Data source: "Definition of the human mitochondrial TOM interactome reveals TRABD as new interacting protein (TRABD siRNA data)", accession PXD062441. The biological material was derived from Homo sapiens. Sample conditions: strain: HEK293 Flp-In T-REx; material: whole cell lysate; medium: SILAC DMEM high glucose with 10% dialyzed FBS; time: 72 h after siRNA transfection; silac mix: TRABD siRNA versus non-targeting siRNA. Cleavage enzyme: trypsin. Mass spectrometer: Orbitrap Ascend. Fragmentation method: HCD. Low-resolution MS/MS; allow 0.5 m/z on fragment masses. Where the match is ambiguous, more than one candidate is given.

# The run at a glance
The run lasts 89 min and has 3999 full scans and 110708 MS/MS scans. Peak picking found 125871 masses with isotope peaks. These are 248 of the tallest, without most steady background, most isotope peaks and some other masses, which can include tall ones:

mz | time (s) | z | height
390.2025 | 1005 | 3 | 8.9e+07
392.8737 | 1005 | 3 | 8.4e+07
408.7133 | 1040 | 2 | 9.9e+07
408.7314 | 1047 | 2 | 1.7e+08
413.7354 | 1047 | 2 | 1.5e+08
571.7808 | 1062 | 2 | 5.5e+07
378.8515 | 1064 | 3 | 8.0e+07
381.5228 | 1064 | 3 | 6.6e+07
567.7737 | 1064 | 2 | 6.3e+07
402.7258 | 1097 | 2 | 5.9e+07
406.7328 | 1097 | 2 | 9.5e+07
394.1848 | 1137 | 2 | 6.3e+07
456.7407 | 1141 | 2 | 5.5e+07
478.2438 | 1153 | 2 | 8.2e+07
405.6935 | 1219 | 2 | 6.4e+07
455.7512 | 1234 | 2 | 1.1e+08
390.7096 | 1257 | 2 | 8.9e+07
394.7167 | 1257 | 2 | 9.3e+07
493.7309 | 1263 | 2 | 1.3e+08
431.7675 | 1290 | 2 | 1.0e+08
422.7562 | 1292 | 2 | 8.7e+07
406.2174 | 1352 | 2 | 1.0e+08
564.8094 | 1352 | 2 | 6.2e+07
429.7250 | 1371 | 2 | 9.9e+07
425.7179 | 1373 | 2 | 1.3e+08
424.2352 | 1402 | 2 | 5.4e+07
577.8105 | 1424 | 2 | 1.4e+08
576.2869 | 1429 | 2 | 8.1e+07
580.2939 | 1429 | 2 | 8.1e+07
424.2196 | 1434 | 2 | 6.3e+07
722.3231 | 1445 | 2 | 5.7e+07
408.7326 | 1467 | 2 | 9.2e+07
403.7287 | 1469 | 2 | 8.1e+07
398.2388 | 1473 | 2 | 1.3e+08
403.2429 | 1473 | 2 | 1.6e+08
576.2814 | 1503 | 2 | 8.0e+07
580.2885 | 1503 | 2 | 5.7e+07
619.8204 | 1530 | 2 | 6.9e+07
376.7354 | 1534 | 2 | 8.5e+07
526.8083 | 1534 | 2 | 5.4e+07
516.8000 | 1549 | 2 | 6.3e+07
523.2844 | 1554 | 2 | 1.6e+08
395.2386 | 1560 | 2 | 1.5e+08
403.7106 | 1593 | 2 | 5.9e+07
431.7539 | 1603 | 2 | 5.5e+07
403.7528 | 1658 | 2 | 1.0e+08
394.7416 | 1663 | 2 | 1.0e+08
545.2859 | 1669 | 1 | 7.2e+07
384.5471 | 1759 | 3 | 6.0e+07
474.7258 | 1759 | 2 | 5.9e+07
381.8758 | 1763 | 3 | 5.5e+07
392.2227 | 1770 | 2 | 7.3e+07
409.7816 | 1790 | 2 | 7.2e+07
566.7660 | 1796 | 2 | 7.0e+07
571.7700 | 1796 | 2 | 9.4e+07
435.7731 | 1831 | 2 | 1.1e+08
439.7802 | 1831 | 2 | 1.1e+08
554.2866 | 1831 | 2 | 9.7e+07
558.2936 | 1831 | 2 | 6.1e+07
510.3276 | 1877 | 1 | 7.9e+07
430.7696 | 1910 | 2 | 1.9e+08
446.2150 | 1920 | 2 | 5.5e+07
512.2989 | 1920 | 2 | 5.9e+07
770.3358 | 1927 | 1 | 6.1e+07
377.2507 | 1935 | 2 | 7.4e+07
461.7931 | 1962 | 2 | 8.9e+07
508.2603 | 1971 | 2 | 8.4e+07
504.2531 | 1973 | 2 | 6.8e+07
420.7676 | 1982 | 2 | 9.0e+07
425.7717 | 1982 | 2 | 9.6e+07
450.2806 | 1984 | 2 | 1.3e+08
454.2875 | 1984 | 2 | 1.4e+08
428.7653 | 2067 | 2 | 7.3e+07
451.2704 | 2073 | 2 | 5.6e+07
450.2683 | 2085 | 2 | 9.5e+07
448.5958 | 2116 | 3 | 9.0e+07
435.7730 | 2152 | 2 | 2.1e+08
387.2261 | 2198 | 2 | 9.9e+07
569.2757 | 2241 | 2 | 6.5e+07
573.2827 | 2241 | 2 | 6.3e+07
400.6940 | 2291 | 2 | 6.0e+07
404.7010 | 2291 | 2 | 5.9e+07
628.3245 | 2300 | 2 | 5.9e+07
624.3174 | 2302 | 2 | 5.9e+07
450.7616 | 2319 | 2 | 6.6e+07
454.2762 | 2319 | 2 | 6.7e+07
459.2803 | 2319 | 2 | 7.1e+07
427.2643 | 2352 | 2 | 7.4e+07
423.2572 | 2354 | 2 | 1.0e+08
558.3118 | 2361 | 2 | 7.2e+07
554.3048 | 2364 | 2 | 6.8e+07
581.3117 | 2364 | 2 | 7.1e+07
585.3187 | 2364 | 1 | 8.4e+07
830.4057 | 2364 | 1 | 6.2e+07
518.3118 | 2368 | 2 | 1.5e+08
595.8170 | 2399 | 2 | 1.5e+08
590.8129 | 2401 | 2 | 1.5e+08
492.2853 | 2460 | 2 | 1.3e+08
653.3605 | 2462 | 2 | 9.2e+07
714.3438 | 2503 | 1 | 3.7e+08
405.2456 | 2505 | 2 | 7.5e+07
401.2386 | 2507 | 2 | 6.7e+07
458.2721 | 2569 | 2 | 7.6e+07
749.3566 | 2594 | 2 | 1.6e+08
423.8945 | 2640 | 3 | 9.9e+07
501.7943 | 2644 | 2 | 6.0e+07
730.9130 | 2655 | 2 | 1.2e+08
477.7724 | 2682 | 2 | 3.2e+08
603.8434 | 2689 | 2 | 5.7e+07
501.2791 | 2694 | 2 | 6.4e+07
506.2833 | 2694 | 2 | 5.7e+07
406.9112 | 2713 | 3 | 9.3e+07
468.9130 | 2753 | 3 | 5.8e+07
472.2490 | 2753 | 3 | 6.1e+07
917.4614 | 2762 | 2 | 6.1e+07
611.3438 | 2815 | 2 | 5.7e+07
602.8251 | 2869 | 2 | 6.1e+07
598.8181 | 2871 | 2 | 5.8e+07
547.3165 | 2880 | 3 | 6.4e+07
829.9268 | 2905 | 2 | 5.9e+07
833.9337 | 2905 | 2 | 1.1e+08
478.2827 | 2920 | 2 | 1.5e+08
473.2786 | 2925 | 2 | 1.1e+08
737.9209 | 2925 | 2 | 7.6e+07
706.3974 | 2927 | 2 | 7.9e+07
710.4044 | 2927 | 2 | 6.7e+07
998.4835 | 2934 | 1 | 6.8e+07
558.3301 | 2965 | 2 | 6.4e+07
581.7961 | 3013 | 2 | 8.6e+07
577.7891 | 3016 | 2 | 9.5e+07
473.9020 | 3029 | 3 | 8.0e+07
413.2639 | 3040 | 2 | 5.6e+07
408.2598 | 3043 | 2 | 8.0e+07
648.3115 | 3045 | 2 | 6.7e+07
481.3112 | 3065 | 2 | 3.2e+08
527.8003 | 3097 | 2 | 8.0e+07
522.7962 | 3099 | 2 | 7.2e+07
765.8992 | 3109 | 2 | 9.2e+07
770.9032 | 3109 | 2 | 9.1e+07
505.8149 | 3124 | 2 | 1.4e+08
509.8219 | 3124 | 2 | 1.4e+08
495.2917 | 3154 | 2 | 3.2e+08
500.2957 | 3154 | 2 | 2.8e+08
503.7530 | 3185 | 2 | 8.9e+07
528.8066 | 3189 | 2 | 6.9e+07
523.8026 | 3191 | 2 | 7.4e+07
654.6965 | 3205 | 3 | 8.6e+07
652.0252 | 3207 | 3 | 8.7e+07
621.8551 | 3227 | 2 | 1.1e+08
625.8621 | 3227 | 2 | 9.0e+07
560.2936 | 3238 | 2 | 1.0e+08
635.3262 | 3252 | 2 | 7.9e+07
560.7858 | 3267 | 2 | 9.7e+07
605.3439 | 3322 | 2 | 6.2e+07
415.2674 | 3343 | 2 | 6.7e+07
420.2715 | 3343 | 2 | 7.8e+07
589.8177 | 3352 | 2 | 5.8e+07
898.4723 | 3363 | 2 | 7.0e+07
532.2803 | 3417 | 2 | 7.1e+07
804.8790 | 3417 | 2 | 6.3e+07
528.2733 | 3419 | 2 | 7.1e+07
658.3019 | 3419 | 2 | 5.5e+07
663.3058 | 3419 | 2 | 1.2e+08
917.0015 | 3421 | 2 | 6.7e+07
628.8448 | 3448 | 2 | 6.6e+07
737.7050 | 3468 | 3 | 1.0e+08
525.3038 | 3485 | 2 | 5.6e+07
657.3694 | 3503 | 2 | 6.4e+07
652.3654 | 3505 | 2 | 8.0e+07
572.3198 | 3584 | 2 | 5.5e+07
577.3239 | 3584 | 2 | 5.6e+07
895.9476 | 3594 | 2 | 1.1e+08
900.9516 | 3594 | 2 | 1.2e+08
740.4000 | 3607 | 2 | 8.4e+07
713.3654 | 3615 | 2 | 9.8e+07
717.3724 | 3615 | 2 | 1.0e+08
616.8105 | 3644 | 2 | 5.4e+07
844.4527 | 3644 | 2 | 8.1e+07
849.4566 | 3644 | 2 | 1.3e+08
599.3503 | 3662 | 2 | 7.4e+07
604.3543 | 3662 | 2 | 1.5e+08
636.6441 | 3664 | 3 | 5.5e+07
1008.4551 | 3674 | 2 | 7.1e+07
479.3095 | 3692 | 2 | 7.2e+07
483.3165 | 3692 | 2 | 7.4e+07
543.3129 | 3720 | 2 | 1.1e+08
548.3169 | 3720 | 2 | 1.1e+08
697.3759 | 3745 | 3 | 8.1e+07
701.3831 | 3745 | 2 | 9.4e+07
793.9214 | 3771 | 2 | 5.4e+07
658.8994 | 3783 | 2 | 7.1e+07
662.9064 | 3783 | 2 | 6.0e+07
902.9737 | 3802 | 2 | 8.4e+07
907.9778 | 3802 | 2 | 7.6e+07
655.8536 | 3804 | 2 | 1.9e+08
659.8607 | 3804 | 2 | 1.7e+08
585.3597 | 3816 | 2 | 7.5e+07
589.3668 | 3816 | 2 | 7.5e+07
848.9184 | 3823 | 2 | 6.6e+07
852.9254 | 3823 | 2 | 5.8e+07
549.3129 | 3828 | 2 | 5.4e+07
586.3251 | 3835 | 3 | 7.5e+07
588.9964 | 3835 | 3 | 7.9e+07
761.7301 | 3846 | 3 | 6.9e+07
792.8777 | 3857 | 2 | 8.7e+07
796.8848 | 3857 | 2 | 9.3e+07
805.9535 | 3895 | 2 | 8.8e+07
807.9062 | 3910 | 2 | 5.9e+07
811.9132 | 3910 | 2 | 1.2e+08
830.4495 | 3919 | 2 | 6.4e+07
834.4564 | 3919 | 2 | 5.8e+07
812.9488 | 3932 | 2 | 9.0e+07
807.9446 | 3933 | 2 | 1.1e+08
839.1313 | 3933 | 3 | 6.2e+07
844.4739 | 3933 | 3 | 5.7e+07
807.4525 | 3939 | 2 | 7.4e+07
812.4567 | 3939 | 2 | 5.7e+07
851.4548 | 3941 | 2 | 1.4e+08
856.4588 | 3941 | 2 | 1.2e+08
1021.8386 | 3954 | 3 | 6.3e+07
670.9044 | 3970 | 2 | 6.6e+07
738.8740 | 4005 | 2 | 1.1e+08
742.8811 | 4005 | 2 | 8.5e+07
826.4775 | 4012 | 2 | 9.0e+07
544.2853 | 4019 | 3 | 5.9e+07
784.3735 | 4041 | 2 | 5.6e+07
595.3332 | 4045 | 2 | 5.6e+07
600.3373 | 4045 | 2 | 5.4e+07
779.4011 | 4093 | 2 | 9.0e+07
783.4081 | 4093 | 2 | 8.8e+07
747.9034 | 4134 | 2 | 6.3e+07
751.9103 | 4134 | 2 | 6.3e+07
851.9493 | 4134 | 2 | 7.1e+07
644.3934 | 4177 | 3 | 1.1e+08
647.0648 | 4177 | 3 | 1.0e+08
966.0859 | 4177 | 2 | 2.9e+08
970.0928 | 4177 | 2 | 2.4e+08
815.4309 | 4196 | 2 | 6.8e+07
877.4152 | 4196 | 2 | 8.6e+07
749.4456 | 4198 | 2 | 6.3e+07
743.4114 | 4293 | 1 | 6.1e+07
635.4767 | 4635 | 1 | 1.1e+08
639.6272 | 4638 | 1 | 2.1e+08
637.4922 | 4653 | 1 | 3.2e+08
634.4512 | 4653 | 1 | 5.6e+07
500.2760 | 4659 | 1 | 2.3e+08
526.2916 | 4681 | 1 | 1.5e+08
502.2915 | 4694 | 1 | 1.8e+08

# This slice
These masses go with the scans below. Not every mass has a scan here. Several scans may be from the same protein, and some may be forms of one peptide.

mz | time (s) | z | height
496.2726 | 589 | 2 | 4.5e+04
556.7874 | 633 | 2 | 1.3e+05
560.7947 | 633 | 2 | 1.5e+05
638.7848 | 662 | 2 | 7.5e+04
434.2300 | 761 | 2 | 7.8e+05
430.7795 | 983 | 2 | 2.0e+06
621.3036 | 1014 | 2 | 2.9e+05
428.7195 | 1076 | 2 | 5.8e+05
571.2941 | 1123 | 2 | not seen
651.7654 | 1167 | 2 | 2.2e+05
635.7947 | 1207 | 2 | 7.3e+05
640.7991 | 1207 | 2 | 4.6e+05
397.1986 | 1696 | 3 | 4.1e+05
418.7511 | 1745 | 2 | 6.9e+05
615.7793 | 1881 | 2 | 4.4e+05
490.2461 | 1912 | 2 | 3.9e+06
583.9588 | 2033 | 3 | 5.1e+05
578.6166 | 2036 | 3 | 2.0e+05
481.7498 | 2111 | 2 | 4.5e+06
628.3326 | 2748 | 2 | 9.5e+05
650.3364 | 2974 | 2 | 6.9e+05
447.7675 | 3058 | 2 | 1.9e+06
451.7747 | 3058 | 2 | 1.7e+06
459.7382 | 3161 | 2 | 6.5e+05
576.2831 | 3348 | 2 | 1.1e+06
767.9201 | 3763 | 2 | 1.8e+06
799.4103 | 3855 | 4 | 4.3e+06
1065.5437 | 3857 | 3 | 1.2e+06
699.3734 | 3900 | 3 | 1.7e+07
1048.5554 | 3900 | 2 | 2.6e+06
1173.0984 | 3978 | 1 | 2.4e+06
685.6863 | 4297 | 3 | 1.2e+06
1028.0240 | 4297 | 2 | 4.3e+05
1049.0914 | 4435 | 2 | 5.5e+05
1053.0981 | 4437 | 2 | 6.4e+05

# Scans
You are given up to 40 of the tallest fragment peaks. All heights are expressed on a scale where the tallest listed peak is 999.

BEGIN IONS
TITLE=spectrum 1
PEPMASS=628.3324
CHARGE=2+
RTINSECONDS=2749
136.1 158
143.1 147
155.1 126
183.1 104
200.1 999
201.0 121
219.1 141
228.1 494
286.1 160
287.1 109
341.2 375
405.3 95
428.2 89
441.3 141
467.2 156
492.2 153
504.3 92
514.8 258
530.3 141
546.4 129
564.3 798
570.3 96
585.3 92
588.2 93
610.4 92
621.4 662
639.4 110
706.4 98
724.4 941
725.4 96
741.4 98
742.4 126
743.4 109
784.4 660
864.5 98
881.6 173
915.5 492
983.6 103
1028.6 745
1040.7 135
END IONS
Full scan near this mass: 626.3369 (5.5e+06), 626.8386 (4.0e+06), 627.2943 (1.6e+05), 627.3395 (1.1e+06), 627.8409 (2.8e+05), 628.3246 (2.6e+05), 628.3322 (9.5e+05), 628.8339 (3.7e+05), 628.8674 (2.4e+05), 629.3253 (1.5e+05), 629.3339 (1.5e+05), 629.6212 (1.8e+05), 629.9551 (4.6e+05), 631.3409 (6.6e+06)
Peptide call: NILMYGPPGTGK(+8.01) [0.99]
From: ATPase family AAA domain-containing protein 3A (ATAD3A, Q9NVI7)
Peak identities: 136.1 Imm-Y, 155.1 y1, 200.1 a2, 228.1 b2, 341.2 b3, 467.2 y5, 514.8 y10++, 546.4 y6-H2O, 564.3 y6, 621.4 y7, 784.4 y8, 915.5 y9, 1028.6 y10

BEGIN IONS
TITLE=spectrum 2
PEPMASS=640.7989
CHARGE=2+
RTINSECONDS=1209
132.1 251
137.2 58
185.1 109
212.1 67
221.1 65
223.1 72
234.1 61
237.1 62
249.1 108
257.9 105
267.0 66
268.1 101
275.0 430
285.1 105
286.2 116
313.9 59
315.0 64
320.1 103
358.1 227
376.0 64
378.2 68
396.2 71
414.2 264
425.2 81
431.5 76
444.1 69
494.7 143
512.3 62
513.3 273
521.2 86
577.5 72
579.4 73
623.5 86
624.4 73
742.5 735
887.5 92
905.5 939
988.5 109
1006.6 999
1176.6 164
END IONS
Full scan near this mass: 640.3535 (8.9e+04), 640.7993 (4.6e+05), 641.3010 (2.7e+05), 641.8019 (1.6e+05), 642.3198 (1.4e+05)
Peptide call: NC(+57.02)TYTQVQTR(+10.01) [0.99]
From: Transcription elongation factor A protein 1 (TCEA1, P23193) (or a close relative)
Peak identities: 185.1 y1, 257.9 b2-NH3, 268.1 y2-H2O, 275.0 b2, 286.2 y2, 358.1 b3-H2O, 376.0 b3, 396.2 y3-H2O, 414.2 y3, 513.3 y4, 521.2 b4-H2O, 742.5 y6, 887.5 y7-H2O, 905.5 y7, 988.5 y8-H2O, 1006.6 y8

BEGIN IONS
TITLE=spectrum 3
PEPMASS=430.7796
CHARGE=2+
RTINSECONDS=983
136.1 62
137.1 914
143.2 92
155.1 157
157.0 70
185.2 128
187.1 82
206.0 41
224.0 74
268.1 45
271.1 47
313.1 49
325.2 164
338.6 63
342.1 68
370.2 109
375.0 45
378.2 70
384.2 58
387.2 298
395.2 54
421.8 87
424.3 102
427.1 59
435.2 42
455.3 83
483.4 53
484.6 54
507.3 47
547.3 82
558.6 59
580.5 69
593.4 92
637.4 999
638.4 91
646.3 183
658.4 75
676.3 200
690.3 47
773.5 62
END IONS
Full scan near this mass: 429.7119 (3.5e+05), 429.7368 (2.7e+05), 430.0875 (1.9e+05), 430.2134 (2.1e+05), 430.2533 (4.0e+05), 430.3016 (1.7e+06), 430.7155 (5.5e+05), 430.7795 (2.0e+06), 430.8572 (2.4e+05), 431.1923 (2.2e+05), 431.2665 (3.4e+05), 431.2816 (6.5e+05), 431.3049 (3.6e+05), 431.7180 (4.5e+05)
Peptide call: SK(+8.01)GGVVGIK(+8.01) [0.99]
From: Fructose-bisphosphate aldolase A (ALDOA, P04075)
Peak identities: 137.1 y1-H2O, 155.1 y1, 224.0 b2, 268.1 y2, 325.2 y3, 387.2 y8++, 421.8 precursor-H2O++, 424.3 y4, 580.5 y6, 593.4 b7, 637.4 y7, 638.4 y7 isotope, 773.5 y8

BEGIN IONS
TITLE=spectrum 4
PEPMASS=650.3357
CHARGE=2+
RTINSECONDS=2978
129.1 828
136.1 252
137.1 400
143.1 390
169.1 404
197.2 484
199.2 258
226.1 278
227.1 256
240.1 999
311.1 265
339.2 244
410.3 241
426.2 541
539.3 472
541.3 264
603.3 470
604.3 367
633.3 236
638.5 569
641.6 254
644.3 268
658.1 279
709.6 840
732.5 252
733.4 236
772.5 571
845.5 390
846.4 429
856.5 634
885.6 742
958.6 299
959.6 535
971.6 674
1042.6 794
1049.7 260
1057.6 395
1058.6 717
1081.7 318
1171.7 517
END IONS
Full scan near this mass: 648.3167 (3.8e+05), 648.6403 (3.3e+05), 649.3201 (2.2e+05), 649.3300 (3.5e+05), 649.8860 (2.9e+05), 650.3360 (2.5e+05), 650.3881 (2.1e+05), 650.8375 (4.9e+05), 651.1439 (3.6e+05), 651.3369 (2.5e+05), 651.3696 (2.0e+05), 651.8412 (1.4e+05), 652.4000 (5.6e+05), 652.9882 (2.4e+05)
Peptide call: EQADFAVEALAK(+8.01) [0.99]
From: Myosin-10 (MYH10, P35580) (or a close relative)
Peak identities: 137.1 y1-H2O, 226.1 y2, 240.1 b2-H2O, 311.1 b3-H2O, 339.2 y3, 410.3 y4, 426.2 b4-H2O, 539.3 y5, 638.5 y6, 641.6 precursor-H2O++, 644.3 b6-H2O, 709.6 y7, 856.5 y8, 971.6 y9, 1042.6 y10

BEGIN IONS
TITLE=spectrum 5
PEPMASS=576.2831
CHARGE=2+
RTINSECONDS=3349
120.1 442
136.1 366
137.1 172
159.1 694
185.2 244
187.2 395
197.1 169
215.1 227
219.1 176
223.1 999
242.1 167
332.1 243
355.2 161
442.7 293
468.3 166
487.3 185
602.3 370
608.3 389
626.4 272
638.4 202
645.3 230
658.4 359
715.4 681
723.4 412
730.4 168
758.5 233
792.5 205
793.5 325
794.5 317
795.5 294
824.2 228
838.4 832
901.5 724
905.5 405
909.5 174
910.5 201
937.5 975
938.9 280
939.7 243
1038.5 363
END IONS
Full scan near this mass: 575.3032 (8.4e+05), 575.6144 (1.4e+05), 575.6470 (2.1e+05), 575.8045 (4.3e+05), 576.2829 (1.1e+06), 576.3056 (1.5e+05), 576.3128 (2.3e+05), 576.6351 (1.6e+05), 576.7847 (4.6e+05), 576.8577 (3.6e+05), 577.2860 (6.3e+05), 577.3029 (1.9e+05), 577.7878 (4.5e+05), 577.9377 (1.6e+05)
Peptide call: LTVDDFEFR(+10.01) [0.99]
From: Importin-11 (IPO11, Q9UI26)
Peak identities: 120.1 Imm-F, 185.2 y1, 187.2 a2, 197.1 b2-H2O, 215.1 b2, 332.1 y2, 608.3 y4, 723.4 y5, 838.4 y6, 937.5 y7, 1038.5 y8

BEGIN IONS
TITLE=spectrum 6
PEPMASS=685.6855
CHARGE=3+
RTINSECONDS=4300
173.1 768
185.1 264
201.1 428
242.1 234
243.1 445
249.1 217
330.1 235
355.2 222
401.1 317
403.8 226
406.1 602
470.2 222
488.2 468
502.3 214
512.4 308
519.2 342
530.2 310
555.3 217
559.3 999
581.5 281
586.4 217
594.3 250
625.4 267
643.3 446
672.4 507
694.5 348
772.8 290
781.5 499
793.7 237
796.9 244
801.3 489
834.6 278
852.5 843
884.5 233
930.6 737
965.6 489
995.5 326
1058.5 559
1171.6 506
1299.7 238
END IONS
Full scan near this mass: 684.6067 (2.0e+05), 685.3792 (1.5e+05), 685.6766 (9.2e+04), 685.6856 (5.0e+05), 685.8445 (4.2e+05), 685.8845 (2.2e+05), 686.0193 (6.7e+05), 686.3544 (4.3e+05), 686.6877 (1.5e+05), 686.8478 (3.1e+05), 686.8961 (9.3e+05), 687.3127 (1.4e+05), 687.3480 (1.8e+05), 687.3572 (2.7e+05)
Peptide call: SLEAEILQLQEELASSER(+10.01) [0.99]
From: Myosin-10 (MYH10, P35580)
Peak identities: 173.1 a2, 185.1 y1, 201.1 b2, 330.1 b3, 401.1 y3 or b4, 470.2 y4-H2O, 488.2 y4, 502.3 a5, 530.2 b5, 559.3 y5, 586.4 y10++, 625.4 b6-H2O, 643.3 b6, 672.4 y6, 801.3 y7, 884.5 b8, 930.6 y8, 1058.5 y9, 1171.6 y10, 1299.7 y11

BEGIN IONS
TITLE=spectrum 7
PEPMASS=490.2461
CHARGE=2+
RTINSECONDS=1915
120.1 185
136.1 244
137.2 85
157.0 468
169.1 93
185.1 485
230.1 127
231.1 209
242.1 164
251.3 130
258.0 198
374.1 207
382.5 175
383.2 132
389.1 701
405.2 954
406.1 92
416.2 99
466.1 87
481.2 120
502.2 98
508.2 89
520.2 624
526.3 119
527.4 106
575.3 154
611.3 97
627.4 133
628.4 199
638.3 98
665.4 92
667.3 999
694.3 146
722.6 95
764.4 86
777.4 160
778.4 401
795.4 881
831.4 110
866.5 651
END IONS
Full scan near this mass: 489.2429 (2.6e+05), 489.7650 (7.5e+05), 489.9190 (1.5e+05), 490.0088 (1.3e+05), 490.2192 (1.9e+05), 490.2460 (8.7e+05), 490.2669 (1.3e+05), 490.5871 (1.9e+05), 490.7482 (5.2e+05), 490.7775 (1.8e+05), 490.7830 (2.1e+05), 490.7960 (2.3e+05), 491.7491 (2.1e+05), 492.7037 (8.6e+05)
Peptide call: LAQFDYGR(+10.01) [0.99]
From: ATPase family AAA domain-containing protein 3A (ATAD3A, Q9NVI7) (or a close relative)
Peak identities: 120.1 Imm-F, 136.1 Imm-Y, 157.0 a2, 185.1 y1 or b2, 242.1 y2, 405.2 y3, 406.1 y3 isotope, 481.2 precursor-H2O++, 502.2 y4-H2O, 520.2 y4, 575.3 b5, 667.3 y5, 777.4 b7-H2O or y6-H2O, 795.4 y6, 866.5 y7

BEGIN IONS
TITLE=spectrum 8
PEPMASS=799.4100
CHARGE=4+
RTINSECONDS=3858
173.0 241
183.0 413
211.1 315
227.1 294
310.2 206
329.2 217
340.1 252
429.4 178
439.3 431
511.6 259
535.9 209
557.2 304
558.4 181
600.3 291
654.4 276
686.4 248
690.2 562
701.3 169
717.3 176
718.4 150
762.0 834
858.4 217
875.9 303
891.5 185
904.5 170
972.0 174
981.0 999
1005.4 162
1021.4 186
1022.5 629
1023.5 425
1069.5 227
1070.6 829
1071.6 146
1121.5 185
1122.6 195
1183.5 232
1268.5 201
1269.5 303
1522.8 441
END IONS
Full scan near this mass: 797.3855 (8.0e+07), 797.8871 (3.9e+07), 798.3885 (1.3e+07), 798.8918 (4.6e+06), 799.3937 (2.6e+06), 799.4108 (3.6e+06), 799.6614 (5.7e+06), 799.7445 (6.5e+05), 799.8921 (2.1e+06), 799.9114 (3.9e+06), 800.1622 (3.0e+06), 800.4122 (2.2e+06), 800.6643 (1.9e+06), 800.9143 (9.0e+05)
Peptide call: YASIC(+57.02)QQNGIVPIVEPEILPDGDHDLK(+8.01)R(+10.01) [0.90]
From: Fructose-bisphosphate aldolase A (ALDOA, P04075) (or a close relative)
Peak identities: 535.9 y9++, 654.4 y17+++, 686.4 y5, 762.0 y13++, 858.4 y7, 875.9 y15++, 972.0 y17-H2O++, 981.0 y17++, 1005.4 b9-NH3, 1022.5 b9, 1023.5 b9 isotope, 1070.6 y9, 1071.6 y9 isotope, 1183.5 y10, 1522.8 y13

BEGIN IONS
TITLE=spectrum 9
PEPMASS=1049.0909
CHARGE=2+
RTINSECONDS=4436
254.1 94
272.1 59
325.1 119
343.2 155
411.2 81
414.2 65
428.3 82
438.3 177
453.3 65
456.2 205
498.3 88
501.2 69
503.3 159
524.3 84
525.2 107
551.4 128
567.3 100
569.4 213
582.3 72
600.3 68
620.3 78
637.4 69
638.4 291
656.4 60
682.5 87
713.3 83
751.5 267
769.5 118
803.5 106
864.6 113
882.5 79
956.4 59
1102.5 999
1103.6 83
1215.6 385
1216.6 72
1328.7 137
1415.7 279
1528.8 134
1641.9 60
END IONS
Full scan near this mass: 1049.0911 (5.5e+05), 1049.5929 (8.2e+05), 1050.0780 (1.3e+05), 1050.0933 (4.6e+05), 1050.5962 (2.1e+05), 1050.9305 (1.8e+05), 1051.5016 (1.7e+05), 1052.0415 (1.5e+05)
Peptide call: LSALALLSLLPSDNSVIQDK [0.90]
From: Importin-11 (IPO11, Q9UI26)
Peak identities: 254.1 b3-H2O, 272.1 b3, 428.3 a5, 438.3 b5-H2O, 456.2 b5, 503.3 y4, 551.4 b6-H2O, 569.4 b6, 682.5 b7, 751.5 b8-H2O, 769.5 b8, 803.5 y7, 864.6 b9-H2O, 882.5 b9, 1102.5 y10, 1103.6 y10 isotope, 1215.6 y11, 1216.6 y11 isotope, 1328.7 y12, 1415.7 y13, 1528.8 y14, 1641.9 y15

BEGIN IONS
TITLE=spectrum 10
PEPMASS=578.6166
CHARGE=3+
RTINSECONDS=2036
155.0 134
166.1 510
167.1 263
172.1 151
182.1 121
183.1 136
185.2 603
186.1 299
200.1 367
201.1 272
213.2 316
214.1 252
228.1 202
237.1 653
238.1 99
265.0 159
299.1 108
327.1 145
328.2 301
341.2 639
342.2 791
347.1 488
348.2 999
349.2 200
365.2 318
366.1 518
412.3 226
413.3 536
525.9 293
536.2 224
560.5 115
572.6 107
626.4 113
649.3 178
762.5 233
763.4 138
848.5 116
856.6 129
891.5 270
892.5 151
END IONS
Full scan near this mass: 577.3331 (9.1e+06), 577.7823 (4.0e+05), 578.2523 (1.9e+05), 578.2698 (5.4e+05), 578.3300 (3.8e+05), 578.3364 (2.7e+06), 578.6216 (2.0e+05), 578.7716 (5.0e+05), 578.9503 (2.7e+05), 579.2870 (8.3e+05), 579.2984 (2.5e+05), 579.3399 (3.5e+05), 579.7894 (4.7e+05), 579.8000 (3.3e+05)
Peptide call: QGLETDNKELAC(+57.02)EVK [0.60]
From: Myosin-10 (MYH10, P35580), if the peptide is right
Peak identities: 228.1 y2-H2O, 299.1 b3, 536.2 y14+++, 626.4 b6-H2O, 848.5 y7

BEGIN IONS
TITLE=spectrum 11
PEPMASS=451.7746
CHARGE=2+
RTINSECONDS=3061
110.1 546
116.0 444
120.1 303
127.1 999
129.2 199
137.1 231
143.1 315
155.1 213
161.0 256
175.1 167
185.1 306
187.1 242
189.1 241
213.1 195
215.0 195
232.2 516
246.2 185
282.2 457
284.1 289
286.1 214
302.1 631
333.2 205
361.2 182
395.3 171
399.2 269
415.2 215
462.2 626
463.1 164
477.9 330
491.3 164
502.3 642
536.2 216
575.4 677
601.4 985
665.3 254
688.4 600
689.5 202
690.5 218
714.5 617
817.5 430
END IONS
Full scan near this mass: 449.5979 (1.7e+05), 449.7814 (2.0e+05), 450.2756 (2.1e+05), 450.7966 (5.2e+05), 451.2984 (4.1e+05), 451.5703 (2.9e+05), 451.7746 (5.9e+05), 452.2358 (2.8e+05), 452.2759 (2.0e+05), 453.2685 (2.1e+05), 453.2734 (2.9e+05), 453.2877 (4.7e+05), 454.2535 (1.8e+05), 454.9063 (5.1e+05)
Peptide call: STIVSIFK(+8.01) [0.99]
From: Protein disulfide-isomerase TMX3 (TMX3, Q96JJ7)
Peak identities: 120.1 Imm-F, 137.1 y1-H2O, 155.1 y1, 161.0 a2, 189.1 b2, 284.1 b3-H2O or y2-H2O, 302.1 b3 or y2, 399.2 y7-H2O++, 415.2 y3, 502.3 y4, 601.4 y5, 714.5 y6

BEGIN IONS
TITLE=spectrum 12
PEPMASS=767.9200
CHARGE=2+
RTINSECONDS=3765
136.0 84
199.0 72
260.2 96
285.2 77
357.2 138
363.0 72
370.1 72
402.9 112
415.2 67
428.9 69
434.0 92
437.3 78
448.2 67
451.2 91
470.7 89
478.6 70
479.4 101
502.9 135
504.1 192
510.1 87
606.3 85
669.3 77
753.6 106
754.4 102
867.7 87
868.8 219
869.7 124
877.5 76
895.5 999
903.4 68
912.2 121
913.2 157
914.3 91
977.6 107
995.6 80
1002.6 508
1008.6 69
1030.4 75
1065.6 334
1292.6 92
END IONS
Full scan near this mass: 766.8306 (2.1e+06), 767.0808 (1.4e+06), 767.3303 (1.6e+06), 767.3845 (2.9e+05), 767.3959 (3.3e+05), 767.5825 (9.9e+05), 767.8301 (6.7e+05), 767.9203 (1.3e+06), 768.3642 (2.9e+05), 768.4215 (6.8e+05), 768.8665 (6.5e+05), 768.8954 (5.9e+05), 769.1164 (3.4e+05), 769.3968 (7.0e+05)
Peptide call: LENLGIPEEELLR(+10.01) [0.99]
From: Protein Dr1 (DR1, Q01658)
Peak identities: 357.2 b3, 448.2 y7++, 669.3 y5, 877.5 y7-H2O, 895.5 y7, 977.6 b9-H2O, 995.6 b9, 1008.6 y8, 1065.6 y9, 1292.6 y11

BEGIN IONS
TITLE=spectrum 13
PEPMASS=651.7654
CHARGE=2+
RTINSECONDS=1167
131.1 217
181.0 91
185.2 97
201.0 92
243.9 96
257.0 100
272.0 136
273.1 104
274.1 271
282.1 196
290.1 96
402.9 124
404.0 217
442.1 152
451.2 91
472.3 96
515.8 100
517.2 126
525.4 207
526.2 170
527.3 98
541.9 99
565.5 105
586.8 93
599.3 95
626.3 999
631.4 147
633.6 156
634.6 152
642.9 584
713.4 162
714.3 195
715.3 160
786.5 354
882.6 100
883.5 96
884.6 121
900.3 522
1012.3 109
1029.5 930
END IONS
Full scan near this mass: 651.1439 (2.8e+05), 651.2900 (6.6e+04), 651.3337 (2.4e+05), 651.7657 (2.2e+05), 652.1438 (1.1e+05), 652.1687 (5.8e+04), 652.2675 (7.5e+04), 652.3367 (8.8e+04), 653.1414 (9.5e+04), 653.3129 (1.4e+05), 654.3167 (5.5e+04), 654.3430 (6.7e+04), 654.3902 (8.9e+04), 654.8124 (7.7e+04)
Peptide call: LC(+57.02)ENC(+57.02)PSC(+57.02)PR(+10.01) [0.99]
From: Endoribonuclease Dicer (DICER1, Q9UPY3)
Peak identities: 185.2 y1, 274.1 b2, 282.1 y2, 402.9 b3, 442.1 y3, 517.2 b4, 626.3 y5, 642.9 precursor-H2O++, 786.5 y6, 900.3 y7, 1012.3 y8-NH3, 1029.5 y8

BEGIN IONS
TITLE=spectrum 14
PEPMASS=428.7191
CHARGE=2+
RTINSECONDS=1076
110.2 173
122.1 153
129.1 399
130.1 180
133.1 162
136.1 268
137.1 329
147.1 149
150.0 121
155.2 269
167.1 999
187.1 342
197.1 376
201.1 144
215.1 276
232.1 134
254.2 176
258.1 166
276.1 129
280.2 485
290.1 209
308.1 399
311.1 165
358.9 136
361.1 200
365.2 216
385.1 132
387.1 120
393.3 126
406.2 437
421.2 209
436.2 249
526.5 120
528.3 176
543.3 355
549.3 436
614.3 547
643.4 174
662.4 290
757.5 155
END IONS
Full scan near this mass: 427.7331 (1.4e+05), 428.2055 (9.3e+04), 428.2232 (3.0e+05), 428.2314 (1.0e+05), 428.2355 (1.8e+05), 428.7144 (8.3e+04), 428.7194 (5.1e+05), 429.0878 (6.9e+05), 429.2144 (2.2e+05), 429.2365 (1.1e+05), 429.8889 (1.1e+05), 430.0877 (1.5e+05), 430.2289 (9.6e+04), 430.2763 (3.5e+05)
Peptide call: ELAC(+57.02)EVK(+8.01) [0.98]
From: Myosin-10 (MYH10, P35580)
Peak identities: 137.1 y1-H2O, 155.2 y1, 215.1 a2, 254.2 y2, 308.1 y5++, 365.2 y3-H2O, 543.3 y4, 614.3 y5

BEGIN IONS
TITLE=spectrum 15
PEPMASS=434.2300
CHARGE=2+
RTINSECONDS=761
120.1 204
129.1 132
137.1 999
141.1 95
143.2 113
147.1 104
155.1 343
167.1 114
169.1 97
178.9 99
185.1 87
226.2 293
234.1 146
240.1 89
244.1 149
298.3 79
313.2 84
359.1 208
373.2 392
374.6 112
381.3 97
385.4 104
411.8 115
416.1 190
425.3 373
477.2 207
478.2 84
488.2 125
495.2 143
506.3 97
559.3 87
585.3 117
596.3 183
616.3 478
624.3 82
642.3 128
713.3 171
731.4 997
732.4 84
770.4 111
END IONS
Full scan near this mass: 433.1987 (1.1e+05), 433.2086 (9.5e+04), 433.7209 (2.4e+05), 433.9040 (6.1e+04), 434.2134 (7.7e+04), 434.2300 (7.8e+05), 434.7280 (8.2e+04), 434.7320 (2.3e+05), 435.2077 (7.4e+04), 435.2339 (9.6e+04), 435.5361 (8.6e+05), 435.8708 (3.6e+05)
Peptide call: K(+8.01)DGADFAK(+8.01) [0.99]
From: Fructose-bisphosphate aldolase A (ALDOA, P04075) (or a close relative)
Peak identities: 120.1 Imm-F, 137.1 y1-H2O, 155.1 y1, 226.2 y2, 234.1 b2-H2O, 373.2 y3, 425.3 precursor-H2O++, 477.2 b5-H2O, 488.2 y4, 495.2 b5, 559.3 y5, 616.3 y6, 624.3 b6-H2O, 642.3 b6, 713.3 b7, 731.4 y7, 732.4 y7 isotope

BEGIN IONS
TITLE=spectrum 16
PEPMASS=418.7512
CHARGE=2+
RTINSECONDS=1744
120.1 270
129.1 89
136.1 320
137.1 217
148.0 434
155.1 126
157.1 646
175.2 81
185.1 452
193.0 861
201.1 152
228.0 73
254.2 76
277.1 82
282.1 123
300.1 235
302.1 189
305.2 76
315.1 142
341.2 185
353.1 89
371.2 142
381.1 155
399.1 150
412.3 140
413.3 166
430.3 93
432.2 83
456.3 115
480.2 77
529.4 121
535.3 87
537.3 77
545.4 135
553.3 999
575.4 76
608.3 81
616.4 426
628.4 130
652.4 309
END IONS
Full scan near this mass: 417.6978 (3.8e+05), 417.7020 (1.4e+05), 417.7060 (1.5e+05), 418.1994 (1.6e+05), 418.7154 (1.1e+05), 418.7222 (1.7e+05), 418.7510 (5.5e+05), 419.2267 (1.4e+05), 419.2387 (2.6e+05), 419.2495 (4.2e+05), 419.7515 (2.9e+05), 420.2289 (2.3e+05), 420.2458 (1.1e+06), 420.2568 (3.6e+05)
Peptide call: ALVPDSVK(+8.01) [0.99]
From: Transcription and mRNA export factor ENY2 (ENY2, Q9NPA8)
Peak identities: 155.1 y1, 157.1 a2, 185.1 b2, 254.2 y2, 341.2 y3, 381.1 b4, 456.3 y4, 535.3 y5-H2O, 553.3 y5, 652.4 y6

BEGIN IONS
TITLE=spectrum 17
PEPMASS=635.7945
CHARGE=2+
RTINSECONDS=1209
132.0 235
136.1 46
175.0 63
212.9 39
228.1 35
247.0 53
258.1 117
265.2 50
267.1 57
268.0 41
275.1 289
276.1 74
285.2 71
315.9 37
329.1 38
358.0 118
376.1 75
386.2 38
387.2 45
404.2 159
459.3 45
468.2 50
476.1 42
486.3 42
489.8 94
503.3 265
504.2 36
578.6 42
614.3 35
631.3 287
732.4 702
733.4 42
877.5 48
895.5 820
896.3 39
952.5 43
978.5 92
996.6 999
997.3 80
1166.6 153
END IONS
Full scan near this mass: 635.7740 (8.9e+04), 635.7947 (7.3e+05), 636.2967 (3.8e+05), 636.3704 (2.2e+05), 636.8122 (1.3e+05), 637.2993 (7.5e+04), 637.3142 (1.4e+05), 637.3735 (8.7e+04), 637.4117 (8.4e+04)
Compared with scan 2, this peptide measures about 10.01 Da lighter. Recurring here: that scan's b2 and b3. Moved by the same mass: that scan's y1 to 175.0, y2 to 276.1, y3 to 404.2, y4 to 503.3, y6 to 732.4.
Peptide call: NC(+57.02)TYTQVQTR [0.99]
From: Transcription elongation factor A protein 1 (TCEA1, P23193) (or a close relative)
Peak identities: 136.1 Imm-Y, 175.0 y1, 247.0 a2, 258.1 b2-NH3, 275.1 b2, 276.1 y2, 358.0 b3-H2O, 376.1 b3, 386.2 y3-H2O, 387.2 y3-NH3, 404.2 y3, 486.3 y4-NH3, 489.8 y8-H2O++, 503.3 y4, 504.2 y4 isotope, 614.3 y5-NH3, 631.3 y5, 732.4 y6, 733.4 y6 isotope, 877.5 y7-H2O, 895.5 y7, 896.3 y7 isotope, 978.5 y8-H2O, 996.6 y8

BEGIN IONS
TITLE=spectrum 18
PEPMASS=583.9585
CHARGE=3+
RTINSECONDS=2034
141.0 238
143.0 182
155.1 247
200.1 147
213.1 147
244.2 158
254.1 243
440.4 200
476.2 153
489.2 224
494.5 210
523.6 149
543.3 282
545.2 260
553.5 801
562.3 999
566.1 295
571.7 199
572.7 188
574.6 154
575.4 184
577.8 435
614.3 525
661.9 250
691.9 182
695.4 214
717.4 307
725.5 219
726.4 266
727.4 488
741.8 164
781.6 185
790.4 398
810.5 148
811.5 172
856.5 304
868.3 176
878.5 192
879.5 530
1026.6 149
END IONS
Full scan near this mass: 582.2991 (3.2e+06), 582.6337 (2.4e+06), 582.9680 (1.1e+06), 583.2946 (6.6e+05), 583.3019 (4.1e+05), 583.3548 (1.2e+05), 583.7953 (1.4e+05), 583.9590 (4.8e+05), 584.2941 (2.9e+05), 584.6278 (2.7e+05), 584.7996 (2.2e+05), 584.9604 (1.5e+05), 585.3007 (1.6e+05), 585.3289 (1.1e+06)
Against scan 14, this peptide measures about 893.43 Da heavier. The peaks in common include that scan's y1, y2, y4 and y5.
Peptide call: QGLETDNK(+8.01)ELAC(+57.02)EVK(+8.01) [0.99]
From: Myosin-10 (MYH10, P35580)
Peak identities: 155.1 y1, 254.1 y2, 543.3 y4, 553.5 y9++, 614.3 y5, 661.9 y11++, 717.4 y12-H2O++, 726.4 y12++, 727.4 y6, 811.5 y14++, 856.5 y7

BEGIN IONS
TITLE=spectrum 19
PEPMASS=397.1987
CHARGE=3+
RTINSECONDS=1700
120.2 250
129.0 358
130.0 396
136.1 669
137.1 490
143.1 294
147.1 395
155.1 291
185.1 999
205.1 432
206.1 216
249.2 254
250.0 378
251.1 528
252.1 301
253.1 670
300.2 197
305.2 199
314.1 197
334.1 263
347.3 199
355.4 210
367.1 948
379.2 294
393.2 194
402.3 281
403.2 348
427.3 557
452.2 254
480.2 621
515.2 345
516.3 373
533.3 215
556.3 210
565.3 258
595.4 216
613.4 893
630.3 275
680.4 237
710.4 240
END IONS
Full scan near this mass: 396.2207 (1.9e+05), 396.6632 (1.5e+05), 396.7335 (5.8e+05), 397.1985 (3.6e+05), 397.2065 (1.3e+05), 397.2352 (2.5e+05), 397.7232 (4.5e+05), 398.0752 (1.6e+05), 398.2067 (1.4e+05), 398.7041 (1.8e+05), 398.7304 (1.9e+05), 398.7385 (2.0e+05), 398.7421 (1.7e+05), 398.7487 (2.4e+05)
Peptide call: DHNIPGELER(+10.01) [0.99]
From: Myosin-10 (MYH10, P35580)
Peak identities: 185.1 y1, 253.1 b2, 314.1 y2, 367.1 b3, 427.3 y3, 452.2 a4, 480.2 b4, 556.3 y4, 613.4 y5, 710.4 y6

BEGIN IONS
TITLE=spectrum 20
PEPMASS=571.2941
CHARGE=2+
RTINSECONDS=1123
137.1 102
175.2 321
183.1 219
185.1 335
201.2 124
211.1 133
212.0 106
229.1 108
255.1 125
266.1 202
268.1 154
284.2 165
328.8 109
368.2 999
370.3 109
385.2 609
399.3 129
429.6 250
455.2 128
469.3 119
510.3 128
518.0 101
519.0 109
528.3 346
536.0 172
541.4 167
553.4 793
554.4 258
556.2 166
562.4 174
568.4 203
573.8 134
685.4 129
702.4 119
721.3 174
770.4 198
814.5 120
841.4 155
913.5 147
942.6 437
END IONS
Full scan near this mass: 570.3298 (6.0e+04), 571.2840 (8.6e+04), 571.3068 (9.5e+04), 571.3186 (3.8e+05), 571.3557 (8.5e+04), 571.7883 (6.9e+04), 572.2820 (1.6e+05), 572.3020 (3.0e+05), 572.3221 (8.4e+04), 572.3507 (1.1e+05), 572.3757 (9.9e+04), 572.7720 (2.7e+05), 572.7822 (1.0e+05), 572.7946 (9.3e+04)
Peptide call: AQTASDAGVGVR(+10.01) [0.99]
From: Endoribonuclease Dicer (DICER1, Q9UPY3)
Peak identities: 183.1 b2-NH3, 185.1 y1, 284.2 y2 or b3-NH3, 536.0 y11++, 556.2 b6-H2O, 562.4 precursor-H2O++, 568.4 y6, 702.4 b8, 770.4 y8, 841.4 y9 or b10-NH3, 942.6 y10

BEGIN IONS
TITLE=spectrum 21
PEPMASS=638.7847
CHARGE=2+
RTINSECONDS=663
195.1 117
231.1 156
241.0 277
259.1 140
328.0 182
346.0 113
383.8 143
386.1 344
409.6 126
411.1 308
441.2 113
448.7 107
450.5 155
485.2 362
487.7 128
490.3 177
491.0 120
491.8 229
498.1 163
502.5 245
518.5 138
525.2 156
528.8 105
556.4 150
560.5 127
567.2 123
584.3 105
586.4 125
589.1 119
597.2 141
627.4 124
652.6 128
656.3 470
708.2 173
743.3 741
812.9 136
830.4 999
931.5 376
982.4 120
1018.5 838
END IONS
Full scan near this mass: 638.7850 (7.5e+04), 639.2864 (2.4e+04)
Peptide call: EESTSSGNVSNR(+10.01) [0.99]
From: Transcription elongation factor A protein 1 (TCEA1, P23193)
Peak identities: 231.1 a2, 241.0 b2-H2O, 259.1 b2, 328.0 b3-H2O, 346.0 b3, 386.1 y3, 485.2 y4, 656.3 y6, 743.3 y7, 830.4 y8, 931.5 y9, 1018.5 y10

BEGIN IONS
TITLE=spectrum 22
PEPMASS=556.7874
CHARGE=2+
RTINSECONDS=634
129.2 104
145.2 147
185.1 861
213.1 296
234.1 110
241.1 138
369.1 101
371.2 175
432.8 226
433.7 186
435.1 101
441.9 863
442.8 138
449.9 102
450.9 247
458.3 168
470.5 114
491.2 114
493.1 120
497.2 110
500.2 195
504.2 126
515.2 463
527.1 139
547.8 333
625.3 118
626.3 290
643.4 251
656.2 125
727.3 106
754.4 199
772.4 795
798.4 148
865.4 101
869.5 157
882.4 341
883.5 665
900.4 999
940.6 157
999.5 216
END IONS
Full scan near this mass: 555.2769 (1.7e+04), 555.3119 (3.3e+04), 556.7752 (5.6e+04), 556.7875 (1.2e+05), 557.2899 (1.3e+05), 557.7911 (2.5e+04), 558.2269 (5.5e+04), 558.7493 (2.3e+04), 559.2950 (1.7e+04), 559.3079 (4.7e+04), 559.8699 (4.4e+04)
Peptide call: LVQEQGSHSK [0.99]
From: Myosin-10 (MYH10, P35580)
Peak identities: 129.2 y1-H2O, 185.1 a2, 213.1 b2, 234.1 y2, 371.2 y3, 441.9 y8-H2O++, 450.9 y8++, 458.3 y4, 500.2 y9++, 515.2 y5, 547.8 precursor-H2O++, 625.3 y6-H2O, 626.3 y6-NH3, 643.4 y6, 772.4 y7, 900.4 y8, 999.5 y9

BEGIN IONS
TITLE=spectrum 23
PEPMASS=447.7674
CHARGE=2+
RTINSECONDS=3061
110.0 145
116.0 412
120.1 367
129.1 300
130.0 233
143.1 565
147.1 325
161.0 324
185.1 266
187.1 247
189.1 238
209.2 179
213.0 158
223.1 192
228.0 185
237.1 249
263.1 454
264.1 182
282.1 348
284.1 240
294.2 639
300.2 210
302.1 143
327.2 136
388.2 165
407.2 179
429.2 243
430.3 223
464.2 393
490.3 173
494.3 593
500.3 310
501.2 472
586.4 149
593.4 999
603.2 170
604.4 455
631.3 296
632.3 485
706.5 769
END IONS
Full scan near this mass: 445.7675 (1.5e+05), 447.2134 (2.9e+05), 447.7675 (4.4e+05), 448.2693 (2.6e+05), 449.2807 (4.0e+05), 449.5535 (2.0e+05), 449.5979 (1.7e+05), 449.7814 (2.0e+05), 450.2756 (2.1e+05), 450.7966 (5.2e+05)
Compared with scan 11, this peptide measures about 8.01 Da lighter. Shared peaks include that scan's b2. Moved by the same mass: scan 11's y1 to 147.1, y3 to 407.2, y4 to 494.3, y5 to 593.4, y6 to 706.5.
Peptide call: STIVSIFK [0.99]
From: Protein disulfide-isomerase TMX3 (TMX3, Q96JJ7)
Peak identities: 120.1 Imm-F, 129.1 y1-H2O, 147.1 y1, 161.0 a2, 189.1 b2, 284.1 b3-H2O, 294.2 y2, 302.1 b3, 407.2 y3, 494.3 y4, 593.4 y5, 706.5 y6

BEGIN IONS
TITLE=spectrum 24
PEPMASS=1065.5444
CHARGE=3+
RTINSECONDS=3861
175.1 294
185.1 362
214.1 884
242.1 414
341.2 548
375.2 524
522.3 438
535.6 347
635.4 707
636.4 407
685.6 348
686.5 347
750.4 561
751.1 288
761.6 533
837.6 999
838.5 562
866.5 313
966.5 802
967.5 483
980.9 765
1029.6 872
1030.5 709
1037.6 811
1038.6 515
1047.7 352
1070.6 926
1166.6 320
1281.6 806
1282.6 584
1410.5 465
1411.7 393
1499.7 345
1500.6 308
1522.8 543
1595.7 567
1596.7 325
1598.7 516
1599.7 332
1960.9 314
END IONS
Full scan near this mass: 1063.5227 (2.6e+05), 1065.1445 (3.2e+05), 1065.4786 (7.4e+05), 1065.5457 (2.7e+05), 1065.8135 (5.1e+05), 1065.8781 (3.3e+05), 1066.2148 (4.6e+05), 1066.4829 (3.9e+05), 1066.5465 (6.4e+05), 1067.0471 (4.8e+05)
Same neutral mass as scan 8, in a different charge state and at about the same time. The peaks in common include that scan's y9, y13 and y17++.
Peptide call: YASIC(+57.02)QQNGIVPIVEPEILPDGDHDLK(+8.01)R(+10.01) [0.60]
From: Fructose-bisphosphate aldolase A (ALDOA, P04075) (or a close relative), if the peptide is right
Peak identities: 185.1 y1, 980.9 y17++, 1070.6 y9, 1522.8 y13, 1960.9 y17

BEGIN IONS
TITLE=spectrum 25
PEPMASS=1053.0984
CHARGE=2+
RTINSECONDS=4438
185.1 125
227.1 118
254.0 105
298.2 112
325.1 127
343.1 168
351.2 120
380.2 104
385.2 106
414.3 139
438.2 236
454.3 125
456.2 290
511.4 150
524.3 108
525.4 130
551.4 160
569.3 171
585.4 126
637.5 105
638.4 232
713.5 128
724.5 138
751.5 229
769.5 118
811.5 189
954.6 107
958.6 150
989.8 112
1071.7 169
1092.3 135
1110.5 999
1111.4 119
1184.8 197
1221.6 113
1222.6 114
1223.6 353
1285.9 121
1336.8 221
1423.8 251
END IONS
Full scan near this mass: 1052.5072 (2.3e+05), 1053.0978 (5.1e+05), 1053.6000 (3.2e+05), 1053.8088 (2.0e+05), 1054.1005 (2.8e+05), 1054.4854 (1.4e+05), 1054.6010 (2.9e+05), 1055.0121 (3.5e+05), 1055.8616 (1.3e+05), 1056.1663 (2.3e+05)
Relative to scan 9, the neutral mass is about 8.02 Da heavier. The peaks in common include scan 9's b5, b6 and b8. Moved by the same mass: that scan's y4 to 511.4, y7 to 811.5, y10 to 1110.5, y11 to 1223.6, y12 to 1336.8.
Peptide call: LSALALLSLLPSDNSVIQDK(+8.01) [0.99]
From: Importin-11 (IPO11, Q9UI26)
Peak identities: 254.0 b3-H2O, 380.2 y3-H2O, 385.2 b4, 438.2 b5-H2O, 456.2 b5, 511.4 y4, 551.4 b6-H2O, 569.3 b6, 751.5 b8-H2O, 769.5 b8, 811.5 y7, 1110.5 y10, 1111.4 y10 isotope, 1223.6 y11, 1336.8 y12, 1423.8 y13

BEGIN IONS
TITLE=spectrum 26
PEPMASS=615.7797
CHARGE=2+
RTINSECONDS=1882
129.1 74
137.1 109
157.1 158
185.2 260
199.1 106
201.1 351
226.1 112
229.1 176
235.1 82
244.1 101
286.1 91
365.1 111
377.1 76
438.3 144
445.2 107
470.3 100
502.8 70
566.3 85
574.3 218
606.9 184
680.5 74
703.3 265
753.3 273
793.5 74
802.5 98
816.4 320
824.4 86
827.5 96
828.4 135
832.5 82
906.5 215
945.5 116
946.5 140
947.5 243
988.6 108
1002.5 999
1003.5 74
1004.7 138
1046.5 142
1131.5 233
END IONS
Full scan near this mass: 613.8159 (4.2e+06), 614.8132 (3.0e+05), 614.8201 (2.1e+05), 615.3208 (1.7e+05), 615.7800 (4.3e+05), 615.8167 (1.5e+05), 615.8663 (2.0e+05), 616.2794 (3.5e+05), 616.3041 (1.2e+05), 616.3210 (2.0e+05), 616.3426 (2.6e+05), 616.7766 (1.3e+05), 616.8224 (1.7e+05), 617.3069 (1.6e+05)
Peptide call: VEGELEEMER(+10.01) [0.99]
From: Myosin-10 (MYH10, P35580)
Peak identities: 185.2 y1, 201.1 a2, 229.1 b2, 286.1 b3, 445.2 y3, 566.3 y9++, 574.3 y4, 606.9 precursor-H2O++, 703.3 y5, 816.4 y6, 945.5 y7, 1002.5 y8, 1003.5 y8 isotope, 1046.5 b9, 1131.5 y9

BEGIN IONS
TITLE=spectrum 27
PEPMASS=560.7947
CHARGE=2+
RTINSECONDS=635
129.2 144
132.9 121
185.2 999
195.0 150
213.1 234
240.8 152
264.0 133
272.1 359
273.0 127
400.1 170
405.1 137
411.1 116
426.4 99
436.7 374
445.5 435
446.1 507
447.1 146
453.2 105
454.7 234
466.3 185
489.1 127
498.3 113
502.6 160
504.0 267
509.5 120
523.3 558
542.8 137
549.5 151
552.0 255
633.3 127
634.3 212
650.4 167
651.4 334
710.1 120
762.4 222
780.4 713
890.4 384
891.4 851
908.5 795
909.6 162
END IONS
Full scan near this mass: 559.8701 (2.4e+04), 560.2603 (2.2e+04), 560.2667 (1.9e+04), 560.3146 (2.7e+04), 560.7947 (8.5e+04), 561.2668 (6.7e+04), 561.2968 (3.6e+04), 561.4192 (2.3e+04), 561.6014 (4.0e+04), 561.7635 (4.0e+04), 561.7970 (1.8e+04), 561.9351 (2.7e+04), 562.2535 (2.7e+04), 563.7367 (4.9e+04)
Against scan 22, the neutral mass is about 8.01 Da heavier. The peaks in common include that scan's b2. Shifted by that mass: that scan's y4 to 466.3, y5 to 523.3, y6 to 651.4, y7 to 780.4, y8 to 908.5.
Peptide call: LVQEQGSHSK(+8.01) [0.99]
From: Myosin-10 (MYH10, P35580)
Peak identities: 185.2 a2, 213.1 b2, 453.2 b4-NH3, 454.7 y8++, 466.3 y4, 523.3 y5, 552.0 precursor-H2O++, 633.3 y6-H2O, 634.3 y6-NH3, 651.4 y6, 762.4 y7-H2O, 780.4 y7, 891.4 y8-NH3, 908.5 y8, 909.6 y8 isotope

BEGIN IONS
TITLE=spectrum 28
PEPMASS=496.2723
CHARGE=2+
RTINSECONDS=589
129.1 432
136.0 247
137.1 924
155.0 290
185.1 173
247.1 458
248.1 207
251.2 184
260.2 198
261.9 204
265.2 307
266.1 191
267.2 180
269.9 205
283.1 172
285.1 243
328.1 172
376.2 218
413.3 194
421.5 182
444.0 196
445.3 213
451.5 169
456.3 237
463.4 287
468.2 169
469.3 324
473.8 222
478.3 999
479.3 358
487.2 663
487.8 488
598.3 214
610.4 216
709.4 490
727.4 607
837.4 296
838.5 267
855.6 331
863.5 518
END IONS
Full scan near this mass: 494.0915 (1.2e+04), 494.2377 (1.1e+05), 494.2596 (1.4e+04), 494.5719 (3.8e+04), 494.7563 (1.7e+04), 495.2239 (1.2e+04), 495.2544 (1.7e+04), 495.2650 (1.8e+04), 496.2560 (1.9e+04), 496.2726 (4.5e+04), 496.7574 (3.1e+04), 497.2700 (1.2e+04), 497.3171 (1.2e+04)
Peptide call: K(+8.01)QEESVQK(+8.01) [0.99]
From: ATPase family AAA domain-containing protein 3A (ATAD3A, Q9NVI7) (or a close relative)
Peak identities: 137.1 y1-H2O, 155.0 y1, 265.2 b2, 283.1 y2, 376.2 b3-H2O, 469.3 y4, 487.2 precursor-H2O++, 598.3 y5, 610.4 b5, 709.4 b6, 727.4 y6, 837.4 b7, 855.6 y7

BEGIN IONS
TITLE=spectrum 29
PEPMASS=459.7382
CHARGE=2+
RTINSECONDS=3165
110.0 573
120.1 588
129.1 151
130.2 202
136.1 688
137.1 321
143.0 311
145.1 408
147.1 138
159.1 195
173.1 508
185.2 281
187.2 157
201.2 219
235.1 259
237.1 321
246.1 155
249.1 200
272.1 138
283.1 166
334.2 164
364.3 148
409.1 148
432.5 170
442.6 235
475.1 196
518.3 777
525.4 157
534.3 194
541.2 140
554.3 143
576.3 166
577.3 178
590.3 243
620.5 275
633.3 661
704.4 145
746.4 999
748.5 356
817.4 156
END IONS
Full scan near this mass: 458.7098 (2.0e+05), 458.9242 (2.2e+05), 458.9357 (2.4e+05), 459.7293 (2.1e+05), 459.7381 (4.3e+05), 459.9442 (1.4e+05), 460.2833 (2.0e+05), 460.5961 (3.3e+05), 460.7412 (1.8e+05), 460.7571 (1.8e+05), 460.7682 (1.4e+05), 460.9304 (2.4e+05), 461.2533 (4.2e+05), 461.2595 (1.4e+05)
Peptide call: TALDFWR(+10.01) [0.99]
From: Torsin-1B (TOR1B, O14657)
Peak identities: 120.1 Imm-F, 145.1 a2, 159.1 Imm-W, 173.1 b2, 185.2 y1, 409.1 y6++, 518.3 y3, 633.3 y4, 746.4 y5, 817.4 y6

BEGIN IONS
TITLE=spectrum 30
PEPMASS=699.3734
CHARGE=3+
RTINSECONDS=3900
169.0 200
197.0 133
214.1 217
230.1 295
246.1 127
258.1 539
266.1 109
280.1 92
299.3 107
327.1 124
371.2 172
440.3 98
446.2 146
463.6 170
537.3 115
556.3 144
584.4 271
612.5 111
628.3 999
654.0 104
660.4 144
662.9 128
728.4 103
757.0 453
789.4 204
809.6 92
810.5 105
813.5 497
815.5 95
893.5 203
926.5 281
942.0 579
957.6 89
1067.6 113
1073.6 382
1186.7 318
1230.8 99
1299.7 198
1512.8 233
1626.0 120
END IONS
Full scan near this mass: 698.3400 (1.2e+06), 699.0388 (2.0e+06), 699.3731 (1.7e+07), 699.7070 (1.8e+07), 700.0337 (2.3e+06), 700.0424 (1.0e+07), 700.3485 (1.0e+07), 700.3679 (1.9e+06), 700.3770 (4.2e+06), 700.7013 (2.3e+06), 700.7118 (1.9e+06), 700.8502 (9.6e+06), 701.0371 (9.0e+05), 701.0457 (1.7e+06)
Peptide call: VNPC(+57.02)IGGVILFHETLYQK(+8.01) [0.99]
From: Fructose-bisphosphate aldolase A (ALDOA, P04075)
Peak identities: 197.0 b2-NH3, 214.1 b2, 266.1 y2-NH3, 280.1 y4++, 446.2 y3, 556.3 a5, 584.4 b5, 628.3 y16+++, 660.4 y5, 728.4 y12++, 757.0 y13++, 789.4 y6, 813.5 y14++, 893.5 y15++ or b9-NH3, 926.5 y7, 942.0 y16++, 1073.6 y8, 1186.7 y9, 1299.7 y10, 1512.8 y13, 1626.0 y14

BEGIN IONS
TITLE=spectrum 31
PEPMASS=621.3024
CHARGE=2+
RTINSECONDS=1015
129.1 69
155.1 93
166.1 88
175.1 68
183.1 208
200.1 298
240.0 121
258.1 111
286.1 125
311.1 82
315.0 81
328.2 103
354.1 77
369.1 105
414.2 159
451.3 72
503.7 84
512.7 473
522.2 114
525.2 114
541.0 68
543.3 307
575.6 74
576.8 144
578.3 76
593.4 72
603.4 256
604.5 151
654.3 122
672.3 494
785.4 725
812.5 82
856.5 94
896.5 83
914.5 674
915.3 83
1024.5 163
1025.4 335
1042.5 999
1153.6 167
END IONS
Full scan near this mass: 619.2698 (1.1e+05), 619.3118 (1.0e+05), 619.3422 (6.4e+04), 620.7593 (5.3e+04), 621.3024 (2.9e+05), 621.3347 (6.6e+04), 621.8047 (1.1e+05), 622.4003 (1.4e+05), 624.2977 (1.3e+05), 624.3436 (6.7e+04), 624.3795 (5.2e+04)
Peptide call: AQQELEEQTR(+10.01) [0.99]
From: Moesin (MSN, P26038)
Peak identities: 183.1 b2-NH3, 200.1 b2, 286.1 y2, 311.1 b3-NH3, 328.2 b3, 414.2 y3, 525.2 y4-H2O, 543.3 y4, 576.8 y9-H2O++, 654.3 y5-H2O, 672.3 y5, 785.4 y6, 896.5 y7-H2O, 914.5 y7, 1024.5 y8-H2O, 1042.5 y8, 1153.6 y9-NH3

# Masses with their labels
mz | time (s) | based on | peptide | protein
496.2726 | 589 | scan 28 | K(+8.01)QEESVQK(+8.01) | ATAD3A (or a close relative)
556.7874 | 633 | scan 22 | LVQEQGSHSK | MYH10
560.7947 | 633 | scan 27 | LVQEQGSHSK(+8.01) | MYH10
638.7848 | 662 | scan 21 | EESTSSGNVSNR(+10.01) | TCEA1
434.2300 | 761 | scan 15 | K(+8.01)DGADFAK(+8.01) | ALDOA (or a close relative)
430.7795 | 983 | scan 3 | SK(+8.01)GGVVGIK(+8.01) | ALDOA
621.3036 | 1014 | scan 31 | AQQELEEQTR(+10.01) | MSN
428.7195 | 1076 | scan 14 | ELAC(+57.02)EVK(+8.01) | MYH10
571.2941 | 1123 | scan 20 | AQTASDAGVGVR(+10.01) | DICER1
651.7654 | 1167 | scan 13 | LC(+57.02)ENC(+57.02)PSC(+57.02)PR(+10.01) | DICER1
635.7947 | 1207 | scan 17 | NC(+57.02)TYTQVQTR | TCEA1 (or a close relative)
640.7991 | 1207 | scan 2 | NC(+57.02)TYTQVQTR(+10.01) | TCEA1 (or a close relative)
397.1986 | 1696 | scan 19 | DHNIPGELER(+10.01) | MYH10
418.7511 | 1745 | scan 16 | ALVPDSVK(+8.01) | ENY2
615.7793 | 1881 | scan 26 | VEGELEEMER(+10.01) | MYH10
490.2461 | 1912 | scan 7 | LAQFDYGR(+10.01) | ATAD3A (or a close relative)
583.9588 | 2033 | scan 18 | QGLETDNK(+8.01)ELAC(+57.02)EVK(+8.01) | MYH10
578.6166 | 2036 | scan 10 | QGLETDNKELAC(+57.02)EVK (uncertain) | MYH10, if the peptide is right
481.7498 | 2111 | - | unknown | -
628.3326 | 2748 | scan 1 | NILMYGPPGTGK(+8.01) | ATAD3A
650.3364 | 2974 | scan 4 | EQADFAVEALAK(+8.01) | MYH10 (or a close relative)
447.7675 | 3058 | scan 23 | STIVSIFK | TMX3
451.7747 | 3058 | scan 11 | STIVSIFK(+8.01) | TMX3
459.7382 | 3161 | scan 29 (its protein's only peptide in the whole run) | TALDFWR(+10.01) | TOR1B (rests on one peptide)
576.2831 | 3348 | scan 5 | LTVDDFEFR(+10.01) | IPO11
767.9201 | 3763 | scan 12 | LENLGIPEEELLR(+10.01) | DR1
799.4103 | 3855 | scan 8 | YASIC(+57.02)QQNGIVPIVEPEILPDGDHDLK(+8.01)R(+10.01) | ALDOA (or a close relative)
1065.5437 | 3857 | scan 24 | YASIC(+57.02)QQNGIVPIVEPEILPDGDHDLK(+8.01)R(+10.01) (uncertain) | ALDOA (or a close relative), if the peptide is right
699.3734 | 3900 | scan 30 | VNPC(+57.02)IGGVILFHETLYQK(+8.01) | ALDOA
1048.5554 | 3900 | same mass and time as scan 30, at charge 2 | VNPC(+57.02)IGGVILFHETLYQK(+8.01) | ALDOA
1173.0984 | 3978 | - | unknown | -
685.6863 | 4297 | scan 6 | SLEAEILQLQEELASSER(+10.01) | MYH10
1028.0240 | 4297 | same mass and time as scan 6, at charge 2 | SLEAEILQLQEELASSER(+10.01) | MYH10
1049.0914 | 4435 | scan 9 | LSALALLSLLPSDNSVIQDK | IPO11
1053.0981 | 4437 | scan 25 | LSALALLSLLPSDNSVIQDK(+8.01) | IPO11

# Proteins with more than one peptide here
- Scans 1, 7 and 28: 3 peptides of ATPase family AAA domain-containing protein 3A (ATAD3A, Q9NVI7). These scans cover residues 158-165, 347-358 and 506-513 of its 586 residues. 2 of the peptides could also come from a close relative.
- Scans 2, 17 and 21: 2 peptides of Transcription elongation factor A protein 1 (TCEA1, P23193). These scans cover residues 105-116 and 270-279 of its 301 residues. 1 of the peptides could also come from a close relative.
- Scans 3, 8, 15 and 30: 4 peptides of Fructose-bisphosphate aldolase A (ALDOA, P04075). These scans cover residues 70-87, 100-108, 140-147 and 174-201 of its 364 residues. 2 of the peptides could also come from a close relative. Scan 24 may belong here too.
- Scans 4, 6, 14, 18, 19, 22, 26 and 27: 7 peptides of Myosin-10 (MYH10, P35580). These scans cover residues 207-216, 415-426, 553-562, 871-880, 1227-1241 and 1684-1701 of its 1976 residues. 1 of the peptides could also come from a close relative. Scan 10 may belong here too.
- Scans 5, 9 and 25: 2 peptides of Importin-11 (IPO11, Q9UI26). These scans cover residues 541-549 and 847-866 of its 975 residues.
- Scans 13 and 20: 2 peptides of Endoribonuclease Dicer (DICER1, Q9UPY3). These scans cover residues 192-201 and 1072-1083 of its 1922 residues.